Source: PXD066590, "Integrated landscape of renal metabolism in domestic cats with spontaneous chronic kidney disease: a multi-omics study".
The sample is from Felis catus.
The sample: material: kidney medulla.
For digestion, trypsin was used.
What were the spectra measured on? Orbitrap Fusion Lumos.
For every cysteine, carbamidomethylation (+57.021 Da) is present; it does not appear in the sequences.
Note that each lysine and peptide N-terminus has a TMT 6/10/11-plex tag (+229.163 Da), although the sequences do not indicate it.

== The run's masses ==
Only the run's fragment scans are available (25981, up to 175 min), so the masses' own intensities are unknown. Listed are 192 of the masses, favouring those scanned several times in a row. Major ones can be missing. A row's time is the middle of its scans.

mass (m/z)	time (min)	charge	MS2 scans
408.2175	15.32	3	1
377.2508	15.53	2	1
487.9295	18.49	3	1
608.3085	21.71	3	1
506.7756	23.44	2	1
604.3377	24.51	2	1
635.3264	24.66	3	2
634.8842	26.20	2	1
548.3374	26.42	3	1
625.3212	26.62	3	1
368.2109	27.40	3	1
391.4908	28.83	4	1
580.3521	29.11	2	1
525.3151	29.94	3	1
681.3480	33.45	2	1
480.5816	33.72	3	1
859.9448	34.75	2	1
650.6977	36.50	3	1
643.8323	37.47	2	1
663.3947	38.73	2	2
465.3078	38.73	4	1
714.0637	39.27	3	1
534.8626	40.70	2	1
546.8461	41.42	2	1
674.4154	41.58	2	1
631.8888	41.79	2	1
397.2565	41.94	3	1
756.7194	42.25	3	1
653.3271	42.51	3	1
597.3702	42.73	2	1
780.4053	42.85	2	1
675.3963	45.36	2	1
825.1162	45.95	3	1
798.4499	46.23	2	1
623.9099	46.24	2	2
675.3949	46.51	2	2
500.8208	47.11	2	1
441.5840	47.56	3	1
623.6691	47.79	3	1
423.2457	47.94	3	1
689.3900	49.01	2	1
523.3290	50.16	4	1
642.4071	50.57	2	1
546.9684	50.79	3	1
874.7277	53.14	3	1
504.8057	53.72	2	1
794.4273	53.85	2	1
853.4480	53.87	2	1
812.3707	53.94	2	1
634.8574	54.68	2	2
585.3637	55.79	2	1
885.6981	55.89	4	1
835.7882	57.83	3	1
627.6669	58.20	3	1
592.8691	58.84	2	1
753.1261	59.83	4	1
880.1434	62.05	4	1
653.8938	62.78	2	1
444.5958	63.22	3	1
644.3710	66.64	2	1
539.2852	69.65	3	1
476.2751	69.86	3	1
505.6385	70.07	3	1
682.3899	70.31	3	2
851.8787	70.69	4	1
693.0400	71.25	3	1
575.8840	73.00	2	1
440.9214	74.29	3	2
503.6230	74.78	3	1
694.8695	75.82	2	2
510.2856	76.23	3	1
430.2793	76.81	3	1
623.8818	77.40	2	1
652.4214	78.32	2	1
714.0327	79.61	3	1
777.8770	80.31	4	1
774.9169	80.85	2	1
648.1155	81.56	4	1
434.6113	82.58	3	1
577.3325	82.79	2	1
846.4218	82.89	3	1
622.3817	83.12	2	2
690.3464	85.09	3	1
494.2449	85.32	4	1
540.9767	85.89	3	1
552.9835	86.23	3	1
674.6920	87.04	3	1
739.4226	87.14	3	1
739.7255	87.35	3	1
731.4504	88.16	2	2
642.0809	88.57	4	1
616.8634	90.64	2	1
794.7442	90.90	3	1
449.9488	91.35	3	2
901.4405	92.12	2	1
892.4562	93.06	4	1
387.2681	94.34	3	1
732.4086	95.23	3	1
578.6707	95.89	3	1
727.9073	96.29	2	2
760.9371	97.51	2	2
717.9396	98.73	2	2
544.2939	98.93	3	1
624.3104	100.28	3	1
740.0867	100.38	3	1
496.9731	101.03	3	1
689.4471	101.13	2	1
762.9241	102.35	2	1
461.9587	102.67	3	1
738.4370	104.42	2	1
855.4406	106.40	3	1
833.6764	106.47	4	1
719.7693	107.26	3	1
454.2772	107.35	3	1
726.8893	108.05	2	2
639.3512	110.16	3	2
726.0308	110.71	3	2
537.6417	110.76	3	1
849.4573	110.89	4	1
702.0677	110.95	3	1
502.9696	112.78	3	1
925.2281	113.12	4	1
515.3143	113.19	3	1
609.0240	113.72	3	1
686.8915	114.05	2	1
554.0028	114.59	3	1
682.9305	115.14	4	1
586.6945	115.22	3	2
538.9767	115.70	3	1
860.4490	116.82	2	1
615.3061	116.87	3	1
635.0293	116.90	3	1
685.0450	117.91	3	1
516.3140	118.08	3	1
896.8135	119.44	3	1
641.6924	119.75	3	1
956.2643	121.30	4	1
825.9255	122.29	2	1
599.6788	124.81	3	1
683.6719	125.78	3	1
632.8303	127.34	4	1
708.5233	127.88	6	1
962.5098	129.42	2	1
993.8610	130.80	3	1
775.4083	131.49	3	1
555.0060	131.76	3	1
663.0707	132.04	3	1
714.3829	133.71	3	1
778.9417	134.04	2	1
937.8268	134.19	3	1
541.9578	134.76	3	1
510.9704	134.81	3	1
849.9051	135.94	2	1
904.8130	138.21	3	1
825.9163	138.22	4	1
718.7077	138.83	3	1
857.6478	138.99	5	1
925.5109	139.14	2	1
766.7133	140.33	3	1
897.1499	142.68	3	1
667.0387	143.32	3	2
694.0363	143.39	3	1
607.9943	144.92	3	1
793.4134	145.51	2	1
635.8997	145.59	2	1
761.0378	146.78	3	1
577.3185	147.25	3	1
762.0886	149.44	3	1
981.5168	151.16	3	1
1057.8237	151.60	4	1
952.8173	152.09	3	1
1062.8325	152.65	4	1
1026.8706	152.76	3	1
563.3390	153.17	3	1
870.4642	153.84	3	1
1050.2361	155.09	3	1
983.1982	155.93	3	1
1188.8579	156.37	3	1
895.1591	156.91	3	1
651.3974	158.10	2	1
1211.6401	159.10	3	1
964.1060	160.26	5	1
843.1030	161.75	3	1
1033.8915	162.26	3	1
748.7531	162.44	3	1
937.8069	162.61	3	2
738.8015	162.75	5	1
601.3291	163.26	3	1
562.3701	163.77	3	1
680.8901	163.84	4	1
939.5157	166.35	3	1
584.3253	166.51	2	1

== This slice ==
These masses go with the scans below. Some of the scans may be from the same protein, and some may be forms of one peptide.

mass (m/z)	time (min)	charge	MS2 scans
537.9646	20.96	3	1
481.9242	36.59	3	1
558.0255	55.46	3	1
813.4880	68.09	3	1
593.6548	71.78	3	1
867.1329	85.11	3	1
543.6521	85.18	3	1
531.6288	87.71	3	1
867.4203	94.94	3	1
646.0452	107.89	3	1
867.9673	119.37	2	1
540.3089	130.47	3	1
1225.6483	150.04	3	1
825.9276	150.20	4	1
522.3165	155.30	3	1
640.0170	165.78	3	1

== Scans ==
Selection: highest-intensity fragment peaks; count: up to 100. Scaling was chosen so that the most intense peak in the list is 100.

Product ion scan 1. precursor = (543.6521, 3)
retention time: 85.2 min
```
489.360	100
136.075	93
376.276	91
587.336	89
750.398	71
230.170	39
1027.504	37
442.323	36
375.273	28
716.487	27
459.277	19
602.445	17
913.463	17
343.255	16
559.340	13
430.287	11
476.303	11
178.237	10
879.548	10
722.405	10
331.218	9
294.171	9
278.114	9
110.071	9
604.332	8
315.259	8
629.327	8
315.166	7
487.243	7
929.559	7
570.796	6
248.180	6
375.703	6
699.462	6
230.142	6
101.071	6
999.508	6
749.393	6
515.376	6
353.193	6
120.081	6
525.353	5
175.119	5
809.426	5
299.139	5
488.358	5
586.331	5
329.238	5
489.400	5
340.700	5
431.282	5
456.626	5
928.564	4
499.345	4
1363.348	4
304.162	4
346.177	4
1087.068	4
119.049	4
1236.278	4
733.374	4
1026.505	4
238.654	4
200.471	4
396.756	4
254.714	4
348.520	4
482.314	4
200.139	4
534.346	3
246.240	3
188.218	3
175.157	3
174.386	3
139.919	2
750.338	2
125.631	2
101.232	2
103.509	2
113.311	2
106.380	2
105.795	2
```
Potential peptides:
#1 TQQYYNILK, confident
Fragment matches: [(101.07, "imm(Q)"), (136.08, "imm(Y)"), (230.17, "whole tag"), (278.11, "YN internal"), (331.22, "b1"), (376.28, "y1"), (431.28, "a2"), (459.28, "b2"), (489.36, "y2"), (559.34, "a3"), (587.34, "b3"), (602.45, "y3"), (699.46, "y4-NH3"), (716.49, "y4"), (722.41, "a4"), (733.37, "b4-NH3"), (750.40, "b4"), (879.55, "y5"), (913.46, "b5"), (999.51, "a6"), (1027.50, "b6")]

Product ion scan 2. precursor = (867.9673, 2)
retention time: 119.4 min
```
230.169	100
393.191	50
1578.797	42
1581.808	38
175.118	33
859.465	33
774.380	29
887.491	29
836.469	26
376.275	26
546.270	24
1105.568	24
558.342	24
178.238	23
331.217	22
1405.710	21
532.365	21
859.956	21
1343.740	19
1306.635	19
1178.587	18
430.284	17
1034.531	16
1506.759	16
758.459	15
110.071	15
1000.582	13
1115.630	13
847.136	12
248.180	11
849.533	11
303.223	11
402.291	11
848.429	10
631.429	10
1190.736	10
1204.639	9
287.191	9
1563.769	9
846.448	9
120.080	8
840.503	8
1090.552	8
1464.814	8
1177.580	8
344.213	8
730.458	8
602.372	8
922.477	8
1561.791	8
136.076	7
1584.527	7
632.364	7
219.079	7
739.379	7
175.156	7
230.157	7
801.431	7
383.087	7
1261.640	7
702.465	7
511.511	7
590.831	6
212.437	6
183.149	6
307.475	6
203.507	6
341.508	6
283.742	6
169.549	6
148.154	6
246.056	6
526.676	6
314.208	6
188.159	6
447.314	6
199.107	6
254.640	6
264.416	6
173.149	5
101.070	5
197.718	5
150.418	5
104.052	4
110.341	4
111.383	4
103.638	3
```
Potential peptides:
#1 TVQSLEINLDSMR, confident
Fragment matches: [(101.07, "imm(Q)"), (104.05, "imm(M)"), (175.12, "y1"), (230.17, "whole tag"), (303.22, "a1"), (331.22, "b1"), (393.19, "y3"), (402.29, "a2"), (430.28, "b2"), (558.34, "b3"), (730.46, "a5"), (758.46, "b5"), (848.43, "y7"), (887.49, "b6"), (1000.58, "b7"), (1090.55, "y9"), (1177.58, "y10")]
Likely co-fragmented peptide: NSDVEIFAVGVK, 2+, precursor 868.50. Ions: y1 376.28, y3 532.37, b3 546.27, y4 631.43, y5 702.47, b5 774.38, y6 849.53, b7 1034.53, b8 1105.57, y9 1190.74, b9 1204.64

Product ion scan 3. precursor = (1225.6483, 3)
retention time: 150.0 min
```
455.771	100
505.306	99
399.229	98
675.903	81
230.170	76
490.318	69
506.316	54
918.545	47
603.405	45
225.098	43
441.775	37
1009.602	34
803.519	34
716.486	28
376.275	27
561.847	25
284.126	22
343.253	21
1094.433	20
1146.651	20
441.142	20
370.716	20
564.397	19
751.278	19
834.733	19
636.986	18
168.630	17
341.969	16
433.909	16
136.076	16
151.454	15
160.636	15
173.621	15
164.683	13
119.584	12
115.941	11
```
Potential peptides:
#1 IYPHGLVLLDLQSYDGDSQGQEVDSLLNK, confident
Fragment matches: [(136.08, "imm(Y)"), (230.17, "whole tag"), (343.25, "b1"), (370.72, "b4^2"), (376.28, "y1"), (399.23, "b5^2"), (455.77, "b6^2"), (490.32, "y2"), (505.31, "b7^2"), (506.32, "b2"), (561.85, "b8^2"), (603.41, "y3"), (675.90, "b10^2"), (716.49, "y4"), (803.52, "y5"), (918.55, "y6"), (1009.60, "b7"), (1146.65, "y8")]

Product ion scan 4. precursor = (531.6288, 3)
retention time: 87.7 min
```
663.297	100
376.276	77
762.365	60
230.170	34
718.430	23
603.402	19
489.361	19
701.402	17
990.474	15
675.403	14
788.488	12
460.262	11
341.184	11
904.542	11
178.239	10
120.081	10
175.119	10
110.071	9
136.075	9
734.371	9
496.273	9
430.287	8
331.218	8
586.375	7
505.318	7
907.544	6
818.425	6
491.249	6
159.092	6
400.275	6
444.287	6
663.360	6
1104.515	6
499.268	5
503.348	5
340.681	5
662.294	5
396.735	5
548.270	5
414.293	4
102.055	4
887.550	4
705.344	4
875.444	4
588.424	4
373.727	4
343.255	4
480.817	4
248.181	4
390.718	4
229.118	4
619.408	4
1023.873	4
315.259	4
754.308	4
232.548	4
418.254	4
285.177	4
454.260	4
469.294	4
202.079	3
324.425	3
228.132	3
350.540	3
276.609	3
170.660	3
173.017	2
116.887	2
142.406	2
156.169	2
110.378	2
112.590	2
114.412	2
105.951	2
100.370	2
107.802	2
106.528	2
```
Potential peptides:
#1 TCGDVLDNLK, confident
Fragment matches: [(228.13, "NL internal"), (229.12, "LD internal"), (230.17, "whole tag"), (331.22, "b1"), (376.28, "y1"), (489.36, "y2"), (491.25, "b2"), (548.27, "b3"), (586.38, "y3-NH3"), (603.40, "y3"), (663.30, "b4"), (701.40, "y4-NH3"), (718.43, "y4"), (734.37, "a5"), (762.37, "b5"), (875.44, "b6"), (990.47, "b7"), (1104.52, "b8")]

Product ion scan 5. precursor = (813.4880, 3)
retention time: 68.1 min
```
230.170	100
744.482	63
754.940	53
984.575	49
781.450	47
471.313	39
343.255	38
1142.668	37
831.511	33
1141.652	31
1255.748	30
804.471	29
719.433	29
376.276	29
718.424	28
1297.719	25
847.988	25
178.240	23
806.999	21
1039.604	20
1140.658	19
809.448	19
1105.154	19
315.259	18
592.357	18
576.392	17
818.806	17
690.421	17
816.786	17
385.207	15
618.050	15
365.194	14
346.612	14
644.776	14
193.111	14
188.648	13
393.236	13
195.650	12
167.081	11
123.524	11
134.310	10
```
Potential peptides:
#1 IQPEEKPVEVSPAVTK, confident
Fragment matches: [(230.17, "whole tag"), (315.26, "a1"), (343.26, "b1"), (376.28, "y1"), (471.31, "b2"), (576.39, "y3"), (592.36, "b6^2"), (690.42, "b8^2"), (744.48, "y5"), (754.94, "b9^2"), (804.47, "b10^2"), (807.00, "y11^2"), (831.51, "y6"), (847.99, "b11^2"), (984.58, "y14^2"), (1039.60, "y15-H2O^2"), (1255.75, "y10")]

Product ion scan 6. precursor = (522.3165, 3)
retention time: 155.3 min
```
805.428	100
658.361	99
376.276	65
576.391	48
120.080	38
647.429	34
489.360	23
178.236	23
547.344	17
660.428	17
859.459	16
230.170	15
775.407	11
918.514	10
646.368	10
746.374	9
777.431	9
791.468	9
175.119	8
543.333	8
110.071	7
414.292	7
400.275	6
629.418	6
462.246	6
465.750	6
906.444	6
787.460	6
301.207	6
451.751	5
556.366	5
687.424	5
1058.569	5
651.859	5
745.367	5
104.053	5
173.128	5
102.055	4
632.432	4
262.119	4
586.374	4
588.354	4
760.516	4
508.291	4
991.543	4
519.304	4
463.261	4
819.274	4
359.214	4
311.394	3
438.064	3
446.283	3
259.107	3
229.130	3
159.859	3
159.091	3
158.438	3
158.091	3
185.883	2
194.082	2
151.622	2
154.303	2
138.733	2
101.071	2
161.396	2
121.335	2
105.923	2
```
Potential peptides:
#1 ALEDFLASLK, confident
Fragment matches: [(102.06, "imm(E)"), (120.08, "imm(F)"), (230.17, "whole tag"), (301.21, "b1"), (376.28, "y1"), (414.29, "b2"), (489.36, "y2"), (543.33, "b3"), (576.39, "y3"), (629.42, "y4-H2O"), (647.43, "y4"), (658.36, "b4"), (760.52, "y5"), (777.43, "a5"), (805.43, "b5"), (918.51, "b6"), (1058.57, "b8-H2O")]

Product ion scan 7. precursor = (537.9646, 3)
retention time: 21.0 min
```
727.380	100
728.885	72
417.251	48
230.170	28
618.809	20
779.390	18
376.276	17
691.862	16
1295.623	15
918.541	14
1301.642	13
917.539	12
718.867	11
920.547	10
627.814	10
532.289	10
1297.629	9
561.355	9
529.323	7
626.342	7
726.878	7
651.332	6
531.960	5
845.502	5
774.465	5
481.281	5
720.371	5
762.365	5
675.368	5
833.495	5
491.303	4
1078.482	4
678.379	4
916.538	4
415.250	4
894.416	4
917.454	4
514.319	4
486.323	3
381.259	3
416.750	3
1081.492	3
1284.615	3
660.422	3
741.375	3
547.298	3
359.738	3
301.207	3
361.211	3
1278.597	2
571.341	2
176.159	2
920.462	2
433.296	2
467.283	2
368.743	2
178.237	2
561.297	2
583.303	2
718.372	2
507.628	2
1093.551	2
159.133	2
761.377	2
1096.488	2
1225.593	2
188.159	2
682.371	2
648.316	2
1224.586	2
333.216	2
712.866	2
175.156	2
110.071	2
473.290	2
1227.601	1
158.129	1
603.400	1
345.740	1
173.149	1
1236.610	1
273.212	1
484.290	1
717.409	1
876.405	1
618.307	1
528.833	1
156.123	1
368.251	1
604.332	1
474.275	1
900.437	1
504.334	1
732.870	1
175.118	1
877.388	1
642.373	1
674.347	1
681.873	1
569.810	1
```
Potential peptides:
#1 MKDQCDK, confident
Fragment matches: [(230.17, "whole tag"), (333.22, "a1"), (359.74, "b2^2"), (361.21, "b1"), (376.28, "y1"), (417.25, "b3^2"), (473.29, "y2-H2O"), (474.28, "y2-NH3"), (481.28, "b4^2"), (491.30, "y2"), (531.96, "precursor-H2O^3"), (532.29, "precursor-NH3^3"), (561.30, "b5^2"), (618.81, "b6^2"), (626.34, "y6^2"), (651.33, "y3"), (761.38, "y4-H2O"), (762.37, "y4-NH3"), (779.39, "y4"), (833.50, "b3"), (876.41, "y5-H2O"), (877.39, "y5-NH3"), (894.42, "y5"), (1236.61, "b6")]

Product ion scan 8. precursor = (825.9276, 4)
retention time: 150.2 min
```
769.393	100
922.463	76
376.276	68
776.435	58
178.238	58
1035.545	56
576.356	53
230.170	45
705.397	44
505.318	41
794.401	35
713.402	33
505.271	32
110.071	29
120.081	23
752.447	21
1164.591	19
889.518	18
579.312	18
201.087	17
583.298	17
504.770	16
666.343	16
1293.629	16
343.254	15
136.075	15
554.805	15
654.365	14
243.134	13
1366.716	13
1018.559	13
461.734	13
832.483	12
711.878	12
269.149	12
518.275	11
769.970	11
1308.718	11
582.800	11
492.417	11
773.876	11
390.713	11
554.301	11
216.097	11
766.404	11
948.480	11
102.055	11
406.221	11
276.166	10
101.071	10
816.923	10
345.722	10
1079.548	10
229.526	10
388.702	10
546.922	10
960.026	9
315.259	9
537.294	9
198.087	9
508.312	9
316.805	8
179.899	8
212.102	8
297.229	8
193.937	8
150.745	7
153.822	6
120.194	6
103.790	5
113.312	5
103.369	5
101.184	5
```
Potential peptides:
#1 YWSQQIEESTTVITSQTAEIAEAEK, confident
Fragment matches: [(101.07, "imm(Q)"), (102.06, "imm(E)"), (136.08, "imm(Y)"), (230.17, "whole tag"), (376.28, "y1"), (505.32, "y2"), (576.36, "y3"), (579.31, "b2"), (666.34, "b3"), (705.40, "y4"), (766.40, "a4"), (776.44, "y5"), (794.40, "b4"), (889.52, "y6"), (922.46, "b5"), (1018.56, "y7"), (1035.55, "b6"), (1164.59, "b7"), (1293.63, "b8")]

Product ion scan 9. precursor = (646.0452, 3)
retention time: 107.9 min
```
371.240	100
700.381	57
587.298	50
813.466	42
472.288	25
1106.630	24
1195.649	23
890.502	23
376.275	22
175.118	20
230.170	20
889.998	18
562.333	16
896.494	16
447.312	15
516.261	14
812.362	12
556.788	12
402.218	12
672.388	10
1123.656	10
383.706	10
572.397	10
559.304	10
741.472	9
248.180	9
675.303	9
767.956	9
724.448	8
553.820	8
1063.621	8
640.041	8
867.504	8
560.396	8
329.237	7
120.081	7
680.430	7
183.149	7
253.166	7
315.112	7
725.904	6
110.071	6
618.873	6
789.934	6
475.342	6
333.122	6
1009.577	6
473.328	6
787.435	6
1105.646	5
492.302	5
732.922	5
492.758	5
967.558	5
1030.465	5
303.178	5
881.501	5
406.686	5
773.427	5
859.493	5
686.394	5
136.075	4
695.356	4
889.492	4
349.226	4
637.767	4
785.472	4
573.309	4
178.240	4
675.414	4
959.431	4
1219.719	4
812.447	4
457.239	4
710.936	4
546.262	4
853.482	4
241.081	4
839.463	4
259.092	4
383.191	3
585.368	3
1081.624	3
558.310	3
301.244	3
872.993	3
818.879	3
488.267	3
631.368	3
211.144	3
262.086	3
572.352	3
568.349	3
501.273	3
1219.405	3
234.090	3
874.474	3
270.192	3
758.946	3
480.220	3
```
Potential peptides:
#1 GDNALLPIGDLRPVTR, confident
Fragment matches: [(175.12, "y1"), (183.15, "LP-CO internal"), (211.14, "LP internal"), (230.17, "whole tag"), (270.19, "LR internal"), (371.24, "y6^2"), (383.19, "PIGD internal"), (402.22, "b2"), (472.29, "y4"), (488.27, "a3"), (516.26, "b3"), (553.82, "y10-NH3^2"), (559.30, "a4"), (562.33, "y10^2"), (587.30, "b4"), (618.87, "y11^2"), (640.04, "precursor-H2O^3"), (672.39, "a5"), (675.41, "y12^2"), (700.38, "b5"), (710.94, "y13^2"), (724.45, "y6-NH3"), (732.92, "b12^2"), (741.47, "y6"), (758.95, "y14-H2O^2"), (767.96, "y14^2"), (785.47, "a6"), (813.47, "b6"), (872.99, "b15-NH3^2"), (881.50, "b15^2"), (896.49, "y8-NH3"), (1009.58, "y9-NH3"), (1105.65, "y10-H2O"), (1106.63, "y10-NH3"), (1123.66, "y10"), (1195.65, "b10"), (1219.72, "y11-NH3")]

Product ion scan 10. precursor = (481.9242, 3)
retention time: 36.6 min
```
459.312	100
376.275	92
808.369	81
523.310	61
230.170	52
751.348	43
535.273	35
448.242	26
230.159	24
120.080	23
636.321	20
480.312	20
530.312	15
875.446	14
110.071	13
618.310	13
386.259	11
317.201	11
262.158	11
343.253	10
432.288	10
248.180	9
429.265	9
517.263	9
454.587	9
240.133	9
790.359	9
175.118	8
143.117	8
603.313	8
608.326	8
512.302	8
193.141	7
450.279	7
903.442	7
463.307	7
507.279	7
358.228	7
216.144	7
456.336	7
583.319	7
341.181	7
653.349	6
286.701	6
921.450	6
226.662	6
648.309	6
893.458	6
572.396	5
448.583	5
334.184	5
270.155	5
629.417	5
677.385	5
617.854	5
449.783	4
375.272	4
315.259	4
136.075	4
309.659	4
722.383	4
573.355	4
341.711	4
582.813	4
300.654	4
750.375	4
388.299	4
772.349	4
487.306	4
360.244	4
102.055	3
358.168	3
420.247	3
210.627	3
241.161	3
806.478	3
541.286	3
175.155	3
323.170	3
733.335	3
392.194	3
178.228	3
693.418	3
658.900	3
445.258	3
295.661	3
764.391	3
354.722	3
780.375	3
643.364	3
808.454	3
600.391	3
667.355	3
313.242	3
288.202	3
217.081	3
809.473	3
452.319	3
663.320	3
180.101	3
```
Potential peptides:
#1 SMSTDGLM(ox)K, confident
Fragment matches: [(217.08, "TD internal"), (230.16, "y2-CH4SO^2"), (230.17, "whole tag"), (262.16, "y2^2"), (317.20, "b1"), (376.28, "y1"), (420.25, "a2"), (448.24, "b2"), (459.31, "y2-CH4SO"), (507.28, "a3"), (517.26, "b3-H2O"), (523.31, "y2"), (535.27, "b3"), (572.40, "y3-CH4SO"), (608.33, "a4"), (618.31, "b4-H2O"), (629.42, "y4-CH4SO"), (636.32, "b4"), (693.42, "y4"), (722.38, "precursor^2"), (733.34, "b5-H2O"), (751.35, "b5"), (780.38, "a6"), (790.36, "b6-H2O"), (808.37, "b6"), (893.46, "a7"), (903.44, "b7-H2O"), (921.45, "b7")]

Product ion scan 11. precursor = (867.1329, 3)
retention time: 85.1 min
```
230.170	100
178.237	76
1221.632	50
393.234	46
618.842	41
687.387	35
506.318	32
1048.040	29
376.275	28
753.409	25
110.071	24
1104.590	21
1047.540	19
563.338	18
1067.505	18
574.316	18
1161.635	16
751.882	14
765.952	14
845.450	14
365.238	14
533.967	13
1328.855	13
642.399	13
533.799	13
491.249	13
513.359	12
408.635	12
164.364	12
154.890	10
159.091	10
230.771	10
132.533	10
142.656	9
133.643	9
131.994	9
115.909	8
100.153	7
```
Potential peptides:
#1 YLGPFGTEAGEGEAEKEK, probable
Fragment matches: [(230.17, "whole tag"), (365.24, "a1"), (376.28, "y1"), (393.23, "b1"), (506.32, "b2"), (563.34, "b3"), (687.39, "EAEK internal"), (753.41, "y10^2"), (1047.54, "y16^2"), (1048.04, "b16^2")]

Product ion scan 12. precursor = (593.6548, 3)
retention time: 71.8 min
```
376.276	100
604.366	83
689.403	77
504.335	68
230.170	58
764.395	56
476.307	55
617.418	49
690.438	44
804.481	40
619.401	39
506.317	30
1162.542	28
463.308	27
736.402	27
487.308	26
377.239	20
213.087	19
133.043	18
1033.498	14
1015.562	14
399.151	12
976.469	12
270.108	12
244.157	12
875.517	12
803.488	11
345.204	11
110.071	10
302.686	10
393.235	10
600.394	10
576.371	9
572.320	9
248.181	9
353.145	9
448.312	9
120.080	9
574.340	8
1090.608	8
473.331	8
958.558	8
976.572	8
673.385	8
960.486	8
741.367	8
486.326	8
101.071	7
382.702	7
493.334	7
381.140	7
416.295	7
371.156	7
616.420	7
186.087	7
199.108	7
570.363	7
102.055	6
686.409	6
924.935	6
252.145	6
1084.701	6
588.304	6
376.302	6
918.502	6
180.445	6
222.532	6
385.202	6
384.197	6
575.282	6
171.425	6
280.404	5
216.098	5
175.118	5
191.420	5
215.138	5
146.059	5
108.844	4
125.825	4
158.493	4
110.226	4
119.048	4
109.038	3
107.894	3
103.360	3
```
Potential peptides:
#1 FVQCPDGELQK, confident
Fragment matches: [(101.07, "imm(Q)"), (102.06, "imm(E)"), (120.08, "imm(F)"), (133.04, "imm(C(cam))"), (213.09, "PD internal"), (230.17, "whole tag"), (244.16, "y2-NH3^2"), (270.11, "PDG internal"), (376.28, "y1"), (377.24, "b1"), (393.24, "y5-H2O^2"), (399.15, "PDGE internal"), (448.31, "a2"), (476.31, "b2"), (486.33, "y2-H2O"), (487.31, "y2-NH3"), (504.34, "y2"), (576.37, "a3"), (588.30, "y8^2"), (600.39, "y3-NH3"), (604.37, "b3"), (617.42, "y3"), (736.40, "a4"), (764.40, "b4"), (803.49, "y5"), (918.50, "y6"), (976.47, "b6"), (1015.56, "y7"), (1033.50, "b7"), (1162.54, "b8")]

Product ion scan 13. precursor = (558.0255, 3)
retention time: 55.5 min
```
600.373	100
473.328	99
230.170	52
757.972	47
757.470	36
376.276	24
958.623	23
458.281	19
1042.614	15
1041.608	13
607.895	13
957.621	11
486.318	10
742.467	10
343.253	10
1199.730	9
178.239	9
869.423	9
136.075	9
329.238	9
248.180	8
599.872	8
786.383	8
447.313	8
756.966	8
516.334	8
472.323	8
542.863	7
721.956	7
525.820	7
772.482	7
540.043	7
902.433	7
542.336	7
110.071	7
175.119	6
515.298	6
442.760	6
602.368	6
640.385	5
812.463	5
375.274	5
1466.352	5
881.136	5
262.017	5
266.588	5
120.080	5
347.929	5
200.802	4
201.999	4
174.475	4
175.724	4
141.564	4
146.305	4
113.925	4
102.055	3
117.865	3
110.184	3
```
Potential peptides:
#1 LN(deam)GKVIDPK, confident
Fragment matches: [(230.17, "whole tag"), (343.25, "b1"), (376.28, "y1"), (458.28, "b2"), (473.33, "y2"), (486.32, "b5^2"), (515.30, "b3"), (542.86, "b6^2"), (600.37, "b7^2"), (607.90, "y7^2"), (640.39, "b8-NH3^2"), (1199.73, "b7")]

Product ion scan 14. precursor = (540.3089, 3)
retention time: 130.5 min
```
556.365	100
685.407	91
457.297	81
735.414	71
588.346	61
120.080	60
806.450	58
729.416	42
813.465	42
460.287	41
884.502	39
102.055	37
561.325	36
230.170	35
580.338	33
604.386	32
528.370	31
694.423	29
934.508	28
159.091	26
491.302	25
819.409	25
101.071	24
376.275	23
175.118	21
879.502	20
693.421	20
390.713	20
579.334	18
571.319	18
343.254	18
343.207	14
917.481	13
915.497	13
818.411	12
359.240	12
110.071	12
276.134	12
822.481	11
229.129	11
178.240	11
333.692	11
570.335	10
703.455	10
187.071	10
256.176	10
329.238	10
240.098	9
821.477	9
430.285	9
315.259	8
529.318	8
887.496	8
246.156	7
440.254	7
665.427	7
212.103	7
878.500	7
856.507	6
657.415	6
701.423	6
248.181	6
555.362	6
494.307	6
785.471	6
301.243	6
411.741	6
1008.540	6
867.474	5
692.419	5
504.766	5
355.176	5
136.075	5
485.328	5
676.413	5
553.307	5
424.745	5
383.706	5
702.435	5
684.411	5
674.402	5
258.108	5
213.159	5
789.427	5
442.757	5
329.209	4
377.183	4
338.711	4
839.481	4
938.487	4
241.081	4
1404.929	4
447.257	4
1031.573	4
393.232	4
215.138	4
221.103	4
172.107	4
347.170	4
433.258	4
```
Potential peptides:
#1 INVEQAFQTIAR, confident
Fragment matches: [(101.07, "imm(Q)"), (102.06, "imm(E)"), (120.08, "imm(F)"), (175.12, "y1"), (215.14, "TI internal"), (229.13, "y2-NH3"), (230.17, "whole tag"), (240.10, "EQ-H2O internal"), (246.16, "y2"), (258.11, "EQ internal"), (276.13, "FQ internal"), (315.26, "a1"), (343.25, "b1"), (347.17, "QAF internal"), (359.24, "y3"), (377.18, "FQT internal"), (457.30, "b2"), (460.29, "y4"), (528.37, "a3"), (556.37, "b3"), (570.34, "y5-H2O"), (571.32, "y5-NH3"), (588.35, "y5"), (657.42, "a4"), (685.41, "b4"), (735.41, "y6"), (785.47, "a5"), (789.43, "y7-NH3"), (806.45, "y7"), (813.47, "b5"), (856.51, "a6"), (867.47, "b6-NH3"), (884.50, "b6"), (917.48, "y8-NH3"), (934.51, "y8"), (1031.57, "b7")]

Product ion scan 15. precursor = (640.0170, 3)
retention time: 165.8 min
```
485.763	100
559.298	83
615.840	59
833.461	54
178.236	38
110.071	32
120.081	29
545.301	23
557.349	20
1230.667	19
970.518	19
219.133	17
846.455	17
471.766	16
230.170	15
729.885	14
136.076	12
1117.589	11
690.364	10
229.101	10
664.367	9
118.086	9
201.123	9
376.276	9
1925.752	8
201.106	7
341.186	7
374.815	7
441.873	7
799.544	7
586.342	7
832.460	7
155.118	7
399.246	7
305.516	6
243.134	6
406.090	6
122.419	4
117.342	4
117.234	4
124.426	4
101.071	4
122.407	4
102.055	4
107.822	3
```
Potential peptides:
#1 VLDFEHFLPMLQTV, confident
Fragment matches: [(101.07, "imm(Q)"), (102.06, "imm(E)"), (110.07, "imm(H)"), (118.09, "y1"), (120.08, "imm(F)"), (201.11, "PM-CO internal"), (201.12, "y2-H2O"), (219.13, "y2"), (229.10, "PM internal"), (230.17, "whole tag"), (485.76, "b6^2"), (557.35, "b3"), (559.30, "b7^2"), (615.84, "b8^2"), (664.37, "b9^2"), (729.89, "b10^2"), (833.46, "b5"), (970.52, "b6"), (1117.59, "b7"), (1230.67, "b8")]

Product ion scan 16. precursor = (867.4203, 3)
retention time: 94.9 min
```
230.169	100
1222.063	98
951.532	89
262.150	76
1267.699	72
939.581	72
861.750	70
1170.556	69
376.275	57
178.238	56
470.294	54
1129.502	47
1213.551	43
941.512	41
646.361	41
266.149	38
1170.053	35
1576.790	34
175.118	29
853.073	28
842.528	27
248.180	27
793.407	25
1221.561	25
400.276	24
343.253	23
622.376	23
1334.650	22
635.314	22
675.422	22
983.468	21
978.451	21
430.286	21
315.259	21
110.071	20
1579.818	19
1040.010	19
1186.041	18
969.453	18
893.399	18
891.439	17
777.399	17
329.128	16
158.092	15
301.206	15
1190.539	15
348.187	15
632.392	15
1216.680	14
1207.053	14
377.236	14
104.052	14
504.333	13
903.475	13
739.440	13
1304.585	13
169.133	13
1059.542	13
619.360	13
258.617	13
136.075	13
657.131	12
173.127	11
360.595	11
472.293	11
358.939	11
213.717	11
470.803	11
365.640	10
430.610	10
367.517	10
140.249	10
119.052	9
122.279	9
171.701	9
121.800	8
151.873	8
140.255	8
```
Potential peptides:
#1 LSSEMNTSTVNSAREELMESR, confident
Fragment matches: [(104.05, "imm(M)"), (158.09, "y1-NH3"), (175.12, "y1"), (230.17, "whole tag"), (262.15, "y2"), (315.26, "a1"), (343.25, "b1"), (430.29, "b2"), (635.31, "y5"), (646.36, "b4"), (777.40, "b5"), (861.75, "precursor-NH3^3"), (891.44, "b6"), (893.40, "y7"), (983.47, "b16^2"), (1040.01, "b17^2"), (1129.50, "y20^2"), (1170.05, "b19^2"), (1170.56, "b19^2 M+1"), (1190.54, "y10-NH3"), (1304.59, "y11-NH3")]

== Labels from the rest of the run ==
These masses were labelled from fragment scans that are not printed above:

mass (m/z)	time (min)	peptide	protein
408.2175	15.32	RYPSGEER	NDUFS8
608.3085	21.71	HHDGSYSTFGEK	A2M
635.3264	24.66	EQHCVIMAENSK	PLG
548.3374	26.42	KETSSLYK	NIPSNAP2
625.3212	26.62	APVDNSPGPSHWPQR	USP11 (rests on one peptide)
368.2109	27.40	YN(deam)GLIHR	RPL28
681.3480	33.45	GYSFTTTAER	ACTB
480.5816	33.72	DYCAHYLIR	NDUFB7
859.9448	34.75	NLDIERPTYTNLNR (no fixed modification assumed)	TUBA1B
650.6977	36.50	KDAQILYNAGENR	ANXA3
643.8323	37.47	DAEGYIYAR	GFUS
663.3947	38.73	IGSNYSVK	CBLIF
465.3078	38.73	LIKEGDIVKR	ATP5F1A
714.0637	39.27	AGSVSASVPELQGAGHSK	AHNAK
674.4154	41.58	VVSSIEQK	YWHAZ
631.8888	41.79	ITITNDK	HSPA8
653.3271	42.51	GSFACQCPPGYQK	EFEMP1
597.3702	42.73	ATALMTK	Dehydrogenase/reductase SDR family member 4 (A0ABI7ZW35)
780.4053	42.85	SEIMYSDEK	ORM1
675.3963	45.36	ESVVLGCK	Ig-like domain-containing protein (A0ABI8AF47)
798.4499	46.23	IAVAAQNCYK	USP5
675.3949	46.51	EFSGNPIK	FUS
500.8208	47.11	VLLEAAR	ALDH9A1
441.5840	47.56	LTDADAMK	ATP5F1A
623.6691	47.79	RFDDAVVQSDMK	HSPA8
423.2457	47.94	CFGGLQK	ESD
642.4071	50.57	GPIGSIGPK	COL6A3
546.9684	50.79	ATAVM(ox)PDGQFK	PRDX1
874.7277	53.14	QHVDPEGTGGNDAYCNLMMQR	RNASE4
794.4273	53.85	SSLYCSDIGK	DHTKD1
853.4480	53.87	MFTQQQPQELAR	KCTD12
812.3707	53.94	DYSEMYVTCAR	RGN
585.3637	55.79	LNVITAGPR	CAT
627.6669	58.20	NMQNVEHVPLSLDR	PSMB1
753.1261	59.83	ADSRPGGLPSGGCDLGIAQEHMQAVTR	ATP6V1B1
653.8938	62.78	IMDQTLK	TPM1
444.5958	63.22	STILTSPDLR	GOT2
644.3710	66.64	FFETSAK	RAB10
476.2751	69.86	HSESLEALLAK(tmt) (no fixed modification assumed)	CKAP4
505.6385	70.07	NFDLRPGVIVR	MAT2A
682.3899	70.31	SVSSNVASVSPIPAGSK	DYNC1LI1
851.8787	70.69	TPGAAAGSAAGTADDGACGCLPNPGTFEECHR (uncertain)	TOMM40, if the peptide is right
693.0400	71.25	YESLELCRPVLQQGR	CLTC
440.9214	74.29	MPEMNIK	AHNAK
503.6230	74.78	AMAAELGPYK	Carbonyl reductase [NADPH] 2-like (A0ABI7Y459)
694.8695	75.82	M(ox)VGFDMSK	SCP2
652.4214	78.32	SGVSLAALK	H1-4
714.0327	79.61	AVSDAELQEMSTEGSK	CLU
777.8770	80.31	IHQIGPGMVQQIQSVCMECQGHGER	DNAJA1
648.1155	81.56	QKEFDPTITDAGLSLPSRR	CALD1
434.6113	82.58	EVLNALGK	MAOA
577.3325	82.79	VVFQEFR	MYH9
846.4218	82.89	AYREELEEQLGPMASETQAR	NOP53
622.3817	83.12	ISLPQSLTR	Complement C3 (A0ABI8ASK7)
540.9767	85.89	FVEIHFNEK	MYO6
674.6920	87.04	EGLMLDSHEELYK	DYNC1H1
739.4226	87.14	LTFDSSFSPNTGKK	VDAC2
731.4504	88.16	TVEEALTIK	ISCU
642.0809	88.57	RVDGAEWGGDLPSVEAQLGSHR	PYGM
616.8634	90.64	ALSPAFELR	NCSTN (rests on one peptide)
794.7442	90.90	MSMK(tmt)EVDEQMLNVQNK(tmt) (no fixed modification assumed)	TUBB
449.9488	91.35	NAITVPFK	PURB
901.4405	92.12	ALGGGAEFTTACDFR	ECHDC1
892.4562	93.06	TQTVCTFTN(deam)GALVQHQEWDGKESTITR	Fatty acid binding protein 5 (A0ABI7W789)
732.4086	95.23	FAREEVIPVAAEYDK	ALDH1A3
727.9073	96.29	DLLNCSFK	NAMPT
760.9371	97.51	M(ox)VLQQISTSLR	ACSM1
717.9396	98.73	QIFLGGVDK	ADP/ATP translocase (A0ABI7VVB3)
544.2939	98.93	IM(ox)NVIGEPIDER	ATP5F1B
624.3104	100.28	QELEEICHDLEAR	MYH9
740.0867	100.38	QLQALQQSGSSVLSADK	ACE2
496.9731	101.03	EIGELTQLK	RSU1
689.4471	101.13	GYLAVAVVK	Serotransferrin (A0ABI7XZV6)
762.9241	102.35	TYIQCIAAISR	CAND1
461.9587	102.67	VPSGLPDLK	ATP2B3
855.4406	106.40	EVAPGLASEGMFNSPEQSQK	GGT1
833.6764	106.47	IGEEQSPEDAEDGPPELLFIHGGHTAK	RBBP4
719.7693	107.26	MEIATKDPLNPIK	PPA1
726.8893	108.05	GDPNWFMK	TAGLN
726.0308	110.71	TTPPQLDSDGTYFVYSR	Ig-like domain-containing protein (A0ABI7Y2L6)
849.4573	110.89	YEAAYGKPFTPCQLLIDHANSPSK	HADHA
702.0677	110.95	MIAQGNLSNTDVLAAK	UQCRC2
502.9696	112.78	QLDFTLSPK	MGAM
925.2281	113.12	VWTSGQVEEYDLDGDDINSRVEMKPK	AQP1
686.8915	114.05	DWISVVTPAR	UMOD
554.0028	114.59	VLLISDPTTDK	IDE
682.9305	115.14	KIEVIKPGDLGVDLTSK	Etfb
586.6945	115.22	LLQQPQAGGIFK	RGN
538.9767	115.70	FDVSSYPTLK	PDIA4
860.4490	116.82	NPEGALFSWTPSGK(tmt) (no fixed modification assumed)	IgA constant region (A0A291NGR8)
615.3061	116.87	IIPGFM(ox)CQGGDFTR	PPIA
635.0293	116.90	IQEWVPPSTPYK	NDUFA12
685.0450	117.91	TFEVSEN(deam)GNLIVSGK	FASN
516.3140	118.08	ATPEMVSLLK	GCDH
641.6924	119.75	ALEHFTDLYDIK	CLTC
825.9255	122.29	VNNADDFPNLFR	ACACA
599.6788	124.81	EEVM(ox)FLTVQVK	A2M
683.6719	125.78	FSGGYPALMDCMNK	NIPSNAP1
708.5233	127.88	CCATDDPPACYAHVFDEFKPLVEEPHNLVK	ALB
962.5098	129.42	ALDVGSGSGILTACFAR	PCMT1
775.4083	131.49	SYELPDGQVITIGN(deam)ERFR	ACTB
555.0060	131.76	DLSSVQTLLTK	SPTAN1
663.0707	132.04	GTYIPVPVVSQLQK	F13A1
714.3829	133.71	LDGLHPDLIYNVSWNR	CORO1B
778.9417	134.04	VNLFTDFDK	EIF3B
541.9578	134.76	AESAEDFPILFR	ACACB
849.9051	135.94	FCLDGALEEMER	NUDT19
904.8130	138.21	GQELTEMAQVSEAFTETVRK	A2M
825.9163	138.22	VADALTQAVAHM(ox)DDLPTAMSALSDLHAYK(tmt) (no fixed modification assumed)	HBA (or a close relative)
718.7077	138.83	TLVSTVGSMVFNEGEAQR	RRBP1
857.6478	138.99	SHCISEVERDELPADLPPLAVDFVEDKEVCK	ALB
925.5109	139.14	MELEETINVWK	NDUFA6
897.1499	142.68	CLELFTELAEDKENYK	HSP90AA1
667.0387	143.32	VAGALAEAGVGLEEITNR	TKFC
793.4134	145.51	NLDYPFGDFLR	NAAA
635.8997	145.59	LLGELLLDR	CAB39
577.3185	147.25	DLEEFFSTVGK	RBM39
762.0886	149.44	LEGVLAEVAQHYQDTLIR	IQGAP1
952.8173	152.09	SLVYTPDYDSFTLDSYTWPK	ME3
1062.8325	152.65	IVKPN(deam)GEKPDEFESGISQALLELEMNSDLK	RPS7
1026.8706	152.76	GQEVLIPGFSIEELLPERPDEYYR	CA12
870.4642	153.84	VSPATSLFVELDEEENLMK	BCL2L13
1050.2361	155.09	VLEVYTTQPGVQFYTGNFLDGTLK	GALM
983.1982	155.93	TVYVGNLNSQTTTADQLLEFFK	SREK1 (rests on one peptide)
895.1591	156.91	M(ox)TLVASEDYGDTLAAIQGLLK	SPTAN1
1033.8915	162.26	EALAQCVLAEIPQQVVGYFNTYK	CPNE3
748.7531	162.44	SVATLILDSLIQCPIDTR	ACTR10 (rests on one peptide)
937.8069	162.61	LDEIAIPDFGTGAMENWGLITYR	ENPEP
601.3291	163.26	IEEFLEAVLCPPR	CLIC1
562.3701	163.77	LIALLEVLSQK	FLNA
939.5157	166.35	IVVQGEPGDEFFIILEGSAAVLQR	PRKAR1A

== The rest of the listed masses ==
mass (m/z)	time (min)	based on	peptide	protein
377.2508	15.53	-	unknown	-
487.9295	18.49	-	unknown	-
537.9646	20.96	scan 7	MKDQCDK	CLU
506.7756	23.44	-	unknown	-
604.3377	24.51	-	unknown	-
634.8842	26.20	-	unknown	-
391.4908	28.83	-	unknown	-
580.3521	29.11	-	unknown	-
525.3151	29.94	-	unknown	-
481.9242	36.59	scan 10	SMSTDGLM(ox)K	Citrate synthase (A0ABI7ZYG6)
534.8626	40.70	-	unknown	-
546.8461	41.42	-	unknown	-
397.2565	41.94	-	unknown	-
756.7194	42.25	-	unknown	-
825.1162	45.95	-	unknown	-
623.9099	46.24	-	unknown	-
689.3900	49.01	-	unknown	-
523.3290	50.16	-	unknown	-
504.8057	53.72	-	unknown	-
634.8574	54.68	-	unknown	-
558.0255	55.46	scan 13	LN(deam)GKVIDPK	HNRNPD
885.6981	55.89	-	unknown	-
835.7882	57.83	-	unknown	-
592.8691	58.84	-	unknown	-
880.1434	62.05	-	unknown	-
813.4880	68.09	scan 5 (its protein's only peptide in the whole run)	IQPEEKPVEVSPAVTK	SPART (rests on one peptide)
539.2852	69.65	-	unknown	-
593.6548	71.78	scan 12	FVQCPDGELQK	RUVBL2
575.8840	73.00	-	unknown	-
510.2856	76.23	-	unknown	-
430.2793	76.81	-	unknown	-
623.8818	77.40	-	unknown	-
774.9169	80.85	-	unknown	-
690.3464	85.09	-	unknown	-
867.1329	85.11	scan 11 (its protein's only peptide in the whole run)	YLGPFGTEAGEGEAEKEK	PPP1R18 (rests on one peptide)
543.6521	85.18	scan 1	TQQYYNILK	ACSF2
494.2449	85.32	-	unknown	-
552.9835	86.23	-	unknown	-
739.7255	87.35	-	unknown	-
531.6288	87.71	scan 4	TCGDVLDNLK	SMS
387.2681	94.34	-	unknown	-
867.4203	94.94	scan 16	LSSEMNTSTVNSAREELMESR	LMNB1
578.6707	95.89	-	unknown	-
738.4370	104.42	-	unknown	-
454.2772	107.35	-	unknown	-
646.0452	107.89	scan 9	GDNALLPIGDLRPVTR	ICAM1
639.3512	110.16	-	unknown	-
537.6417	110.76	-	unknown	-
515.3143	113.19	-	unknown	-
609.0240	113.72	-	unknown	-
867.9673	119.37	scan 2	TVQSLEINLDSMR	KRT18
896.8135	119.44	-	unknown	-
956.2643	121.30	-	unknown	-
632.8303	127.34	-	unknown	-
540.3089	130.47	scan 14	INVEQAFQTIAR	RAB7A
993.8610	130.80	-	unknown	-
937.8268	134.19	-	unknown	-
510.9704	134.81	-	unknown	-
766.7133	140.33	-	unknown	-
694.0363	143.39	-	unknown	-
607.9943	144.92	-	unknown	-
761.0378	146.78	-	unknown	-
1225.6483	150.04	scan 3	IYPHGLVLLDLQSYDGDSQGQEVDSLLNK	SMS
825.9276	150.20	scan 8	YWSQQIEESTTVITSQTAEIAEAEK	KRT18
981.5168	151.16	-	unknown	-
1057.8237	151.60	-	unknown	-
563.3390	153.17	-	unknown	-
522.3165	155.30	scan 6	ALEDFLASLK	SYNE2
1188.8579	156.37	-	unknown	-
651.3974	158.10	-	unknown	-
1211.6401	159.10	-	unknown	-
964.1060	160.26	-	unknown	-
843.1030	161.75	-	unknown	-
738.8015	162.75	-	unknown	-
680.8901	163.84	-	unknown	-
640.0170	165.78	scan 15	VLDFEHFLPMLQTV	MYL6B
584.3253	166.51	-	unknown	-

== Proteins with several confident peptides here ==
- Scans 2 and 8: 2 peptides of IF rod domain-containing protein (KRT18, A0ABI8AM73). These scans cover residues 270-294 and 302-314 of its 430 residues.
- Scans 3 and 4: 2 peptides of PABS domain-containing protein (SMS, A0ABI7VXD0). These scans cover residues 174-202 and 346-355 of its 476 residues.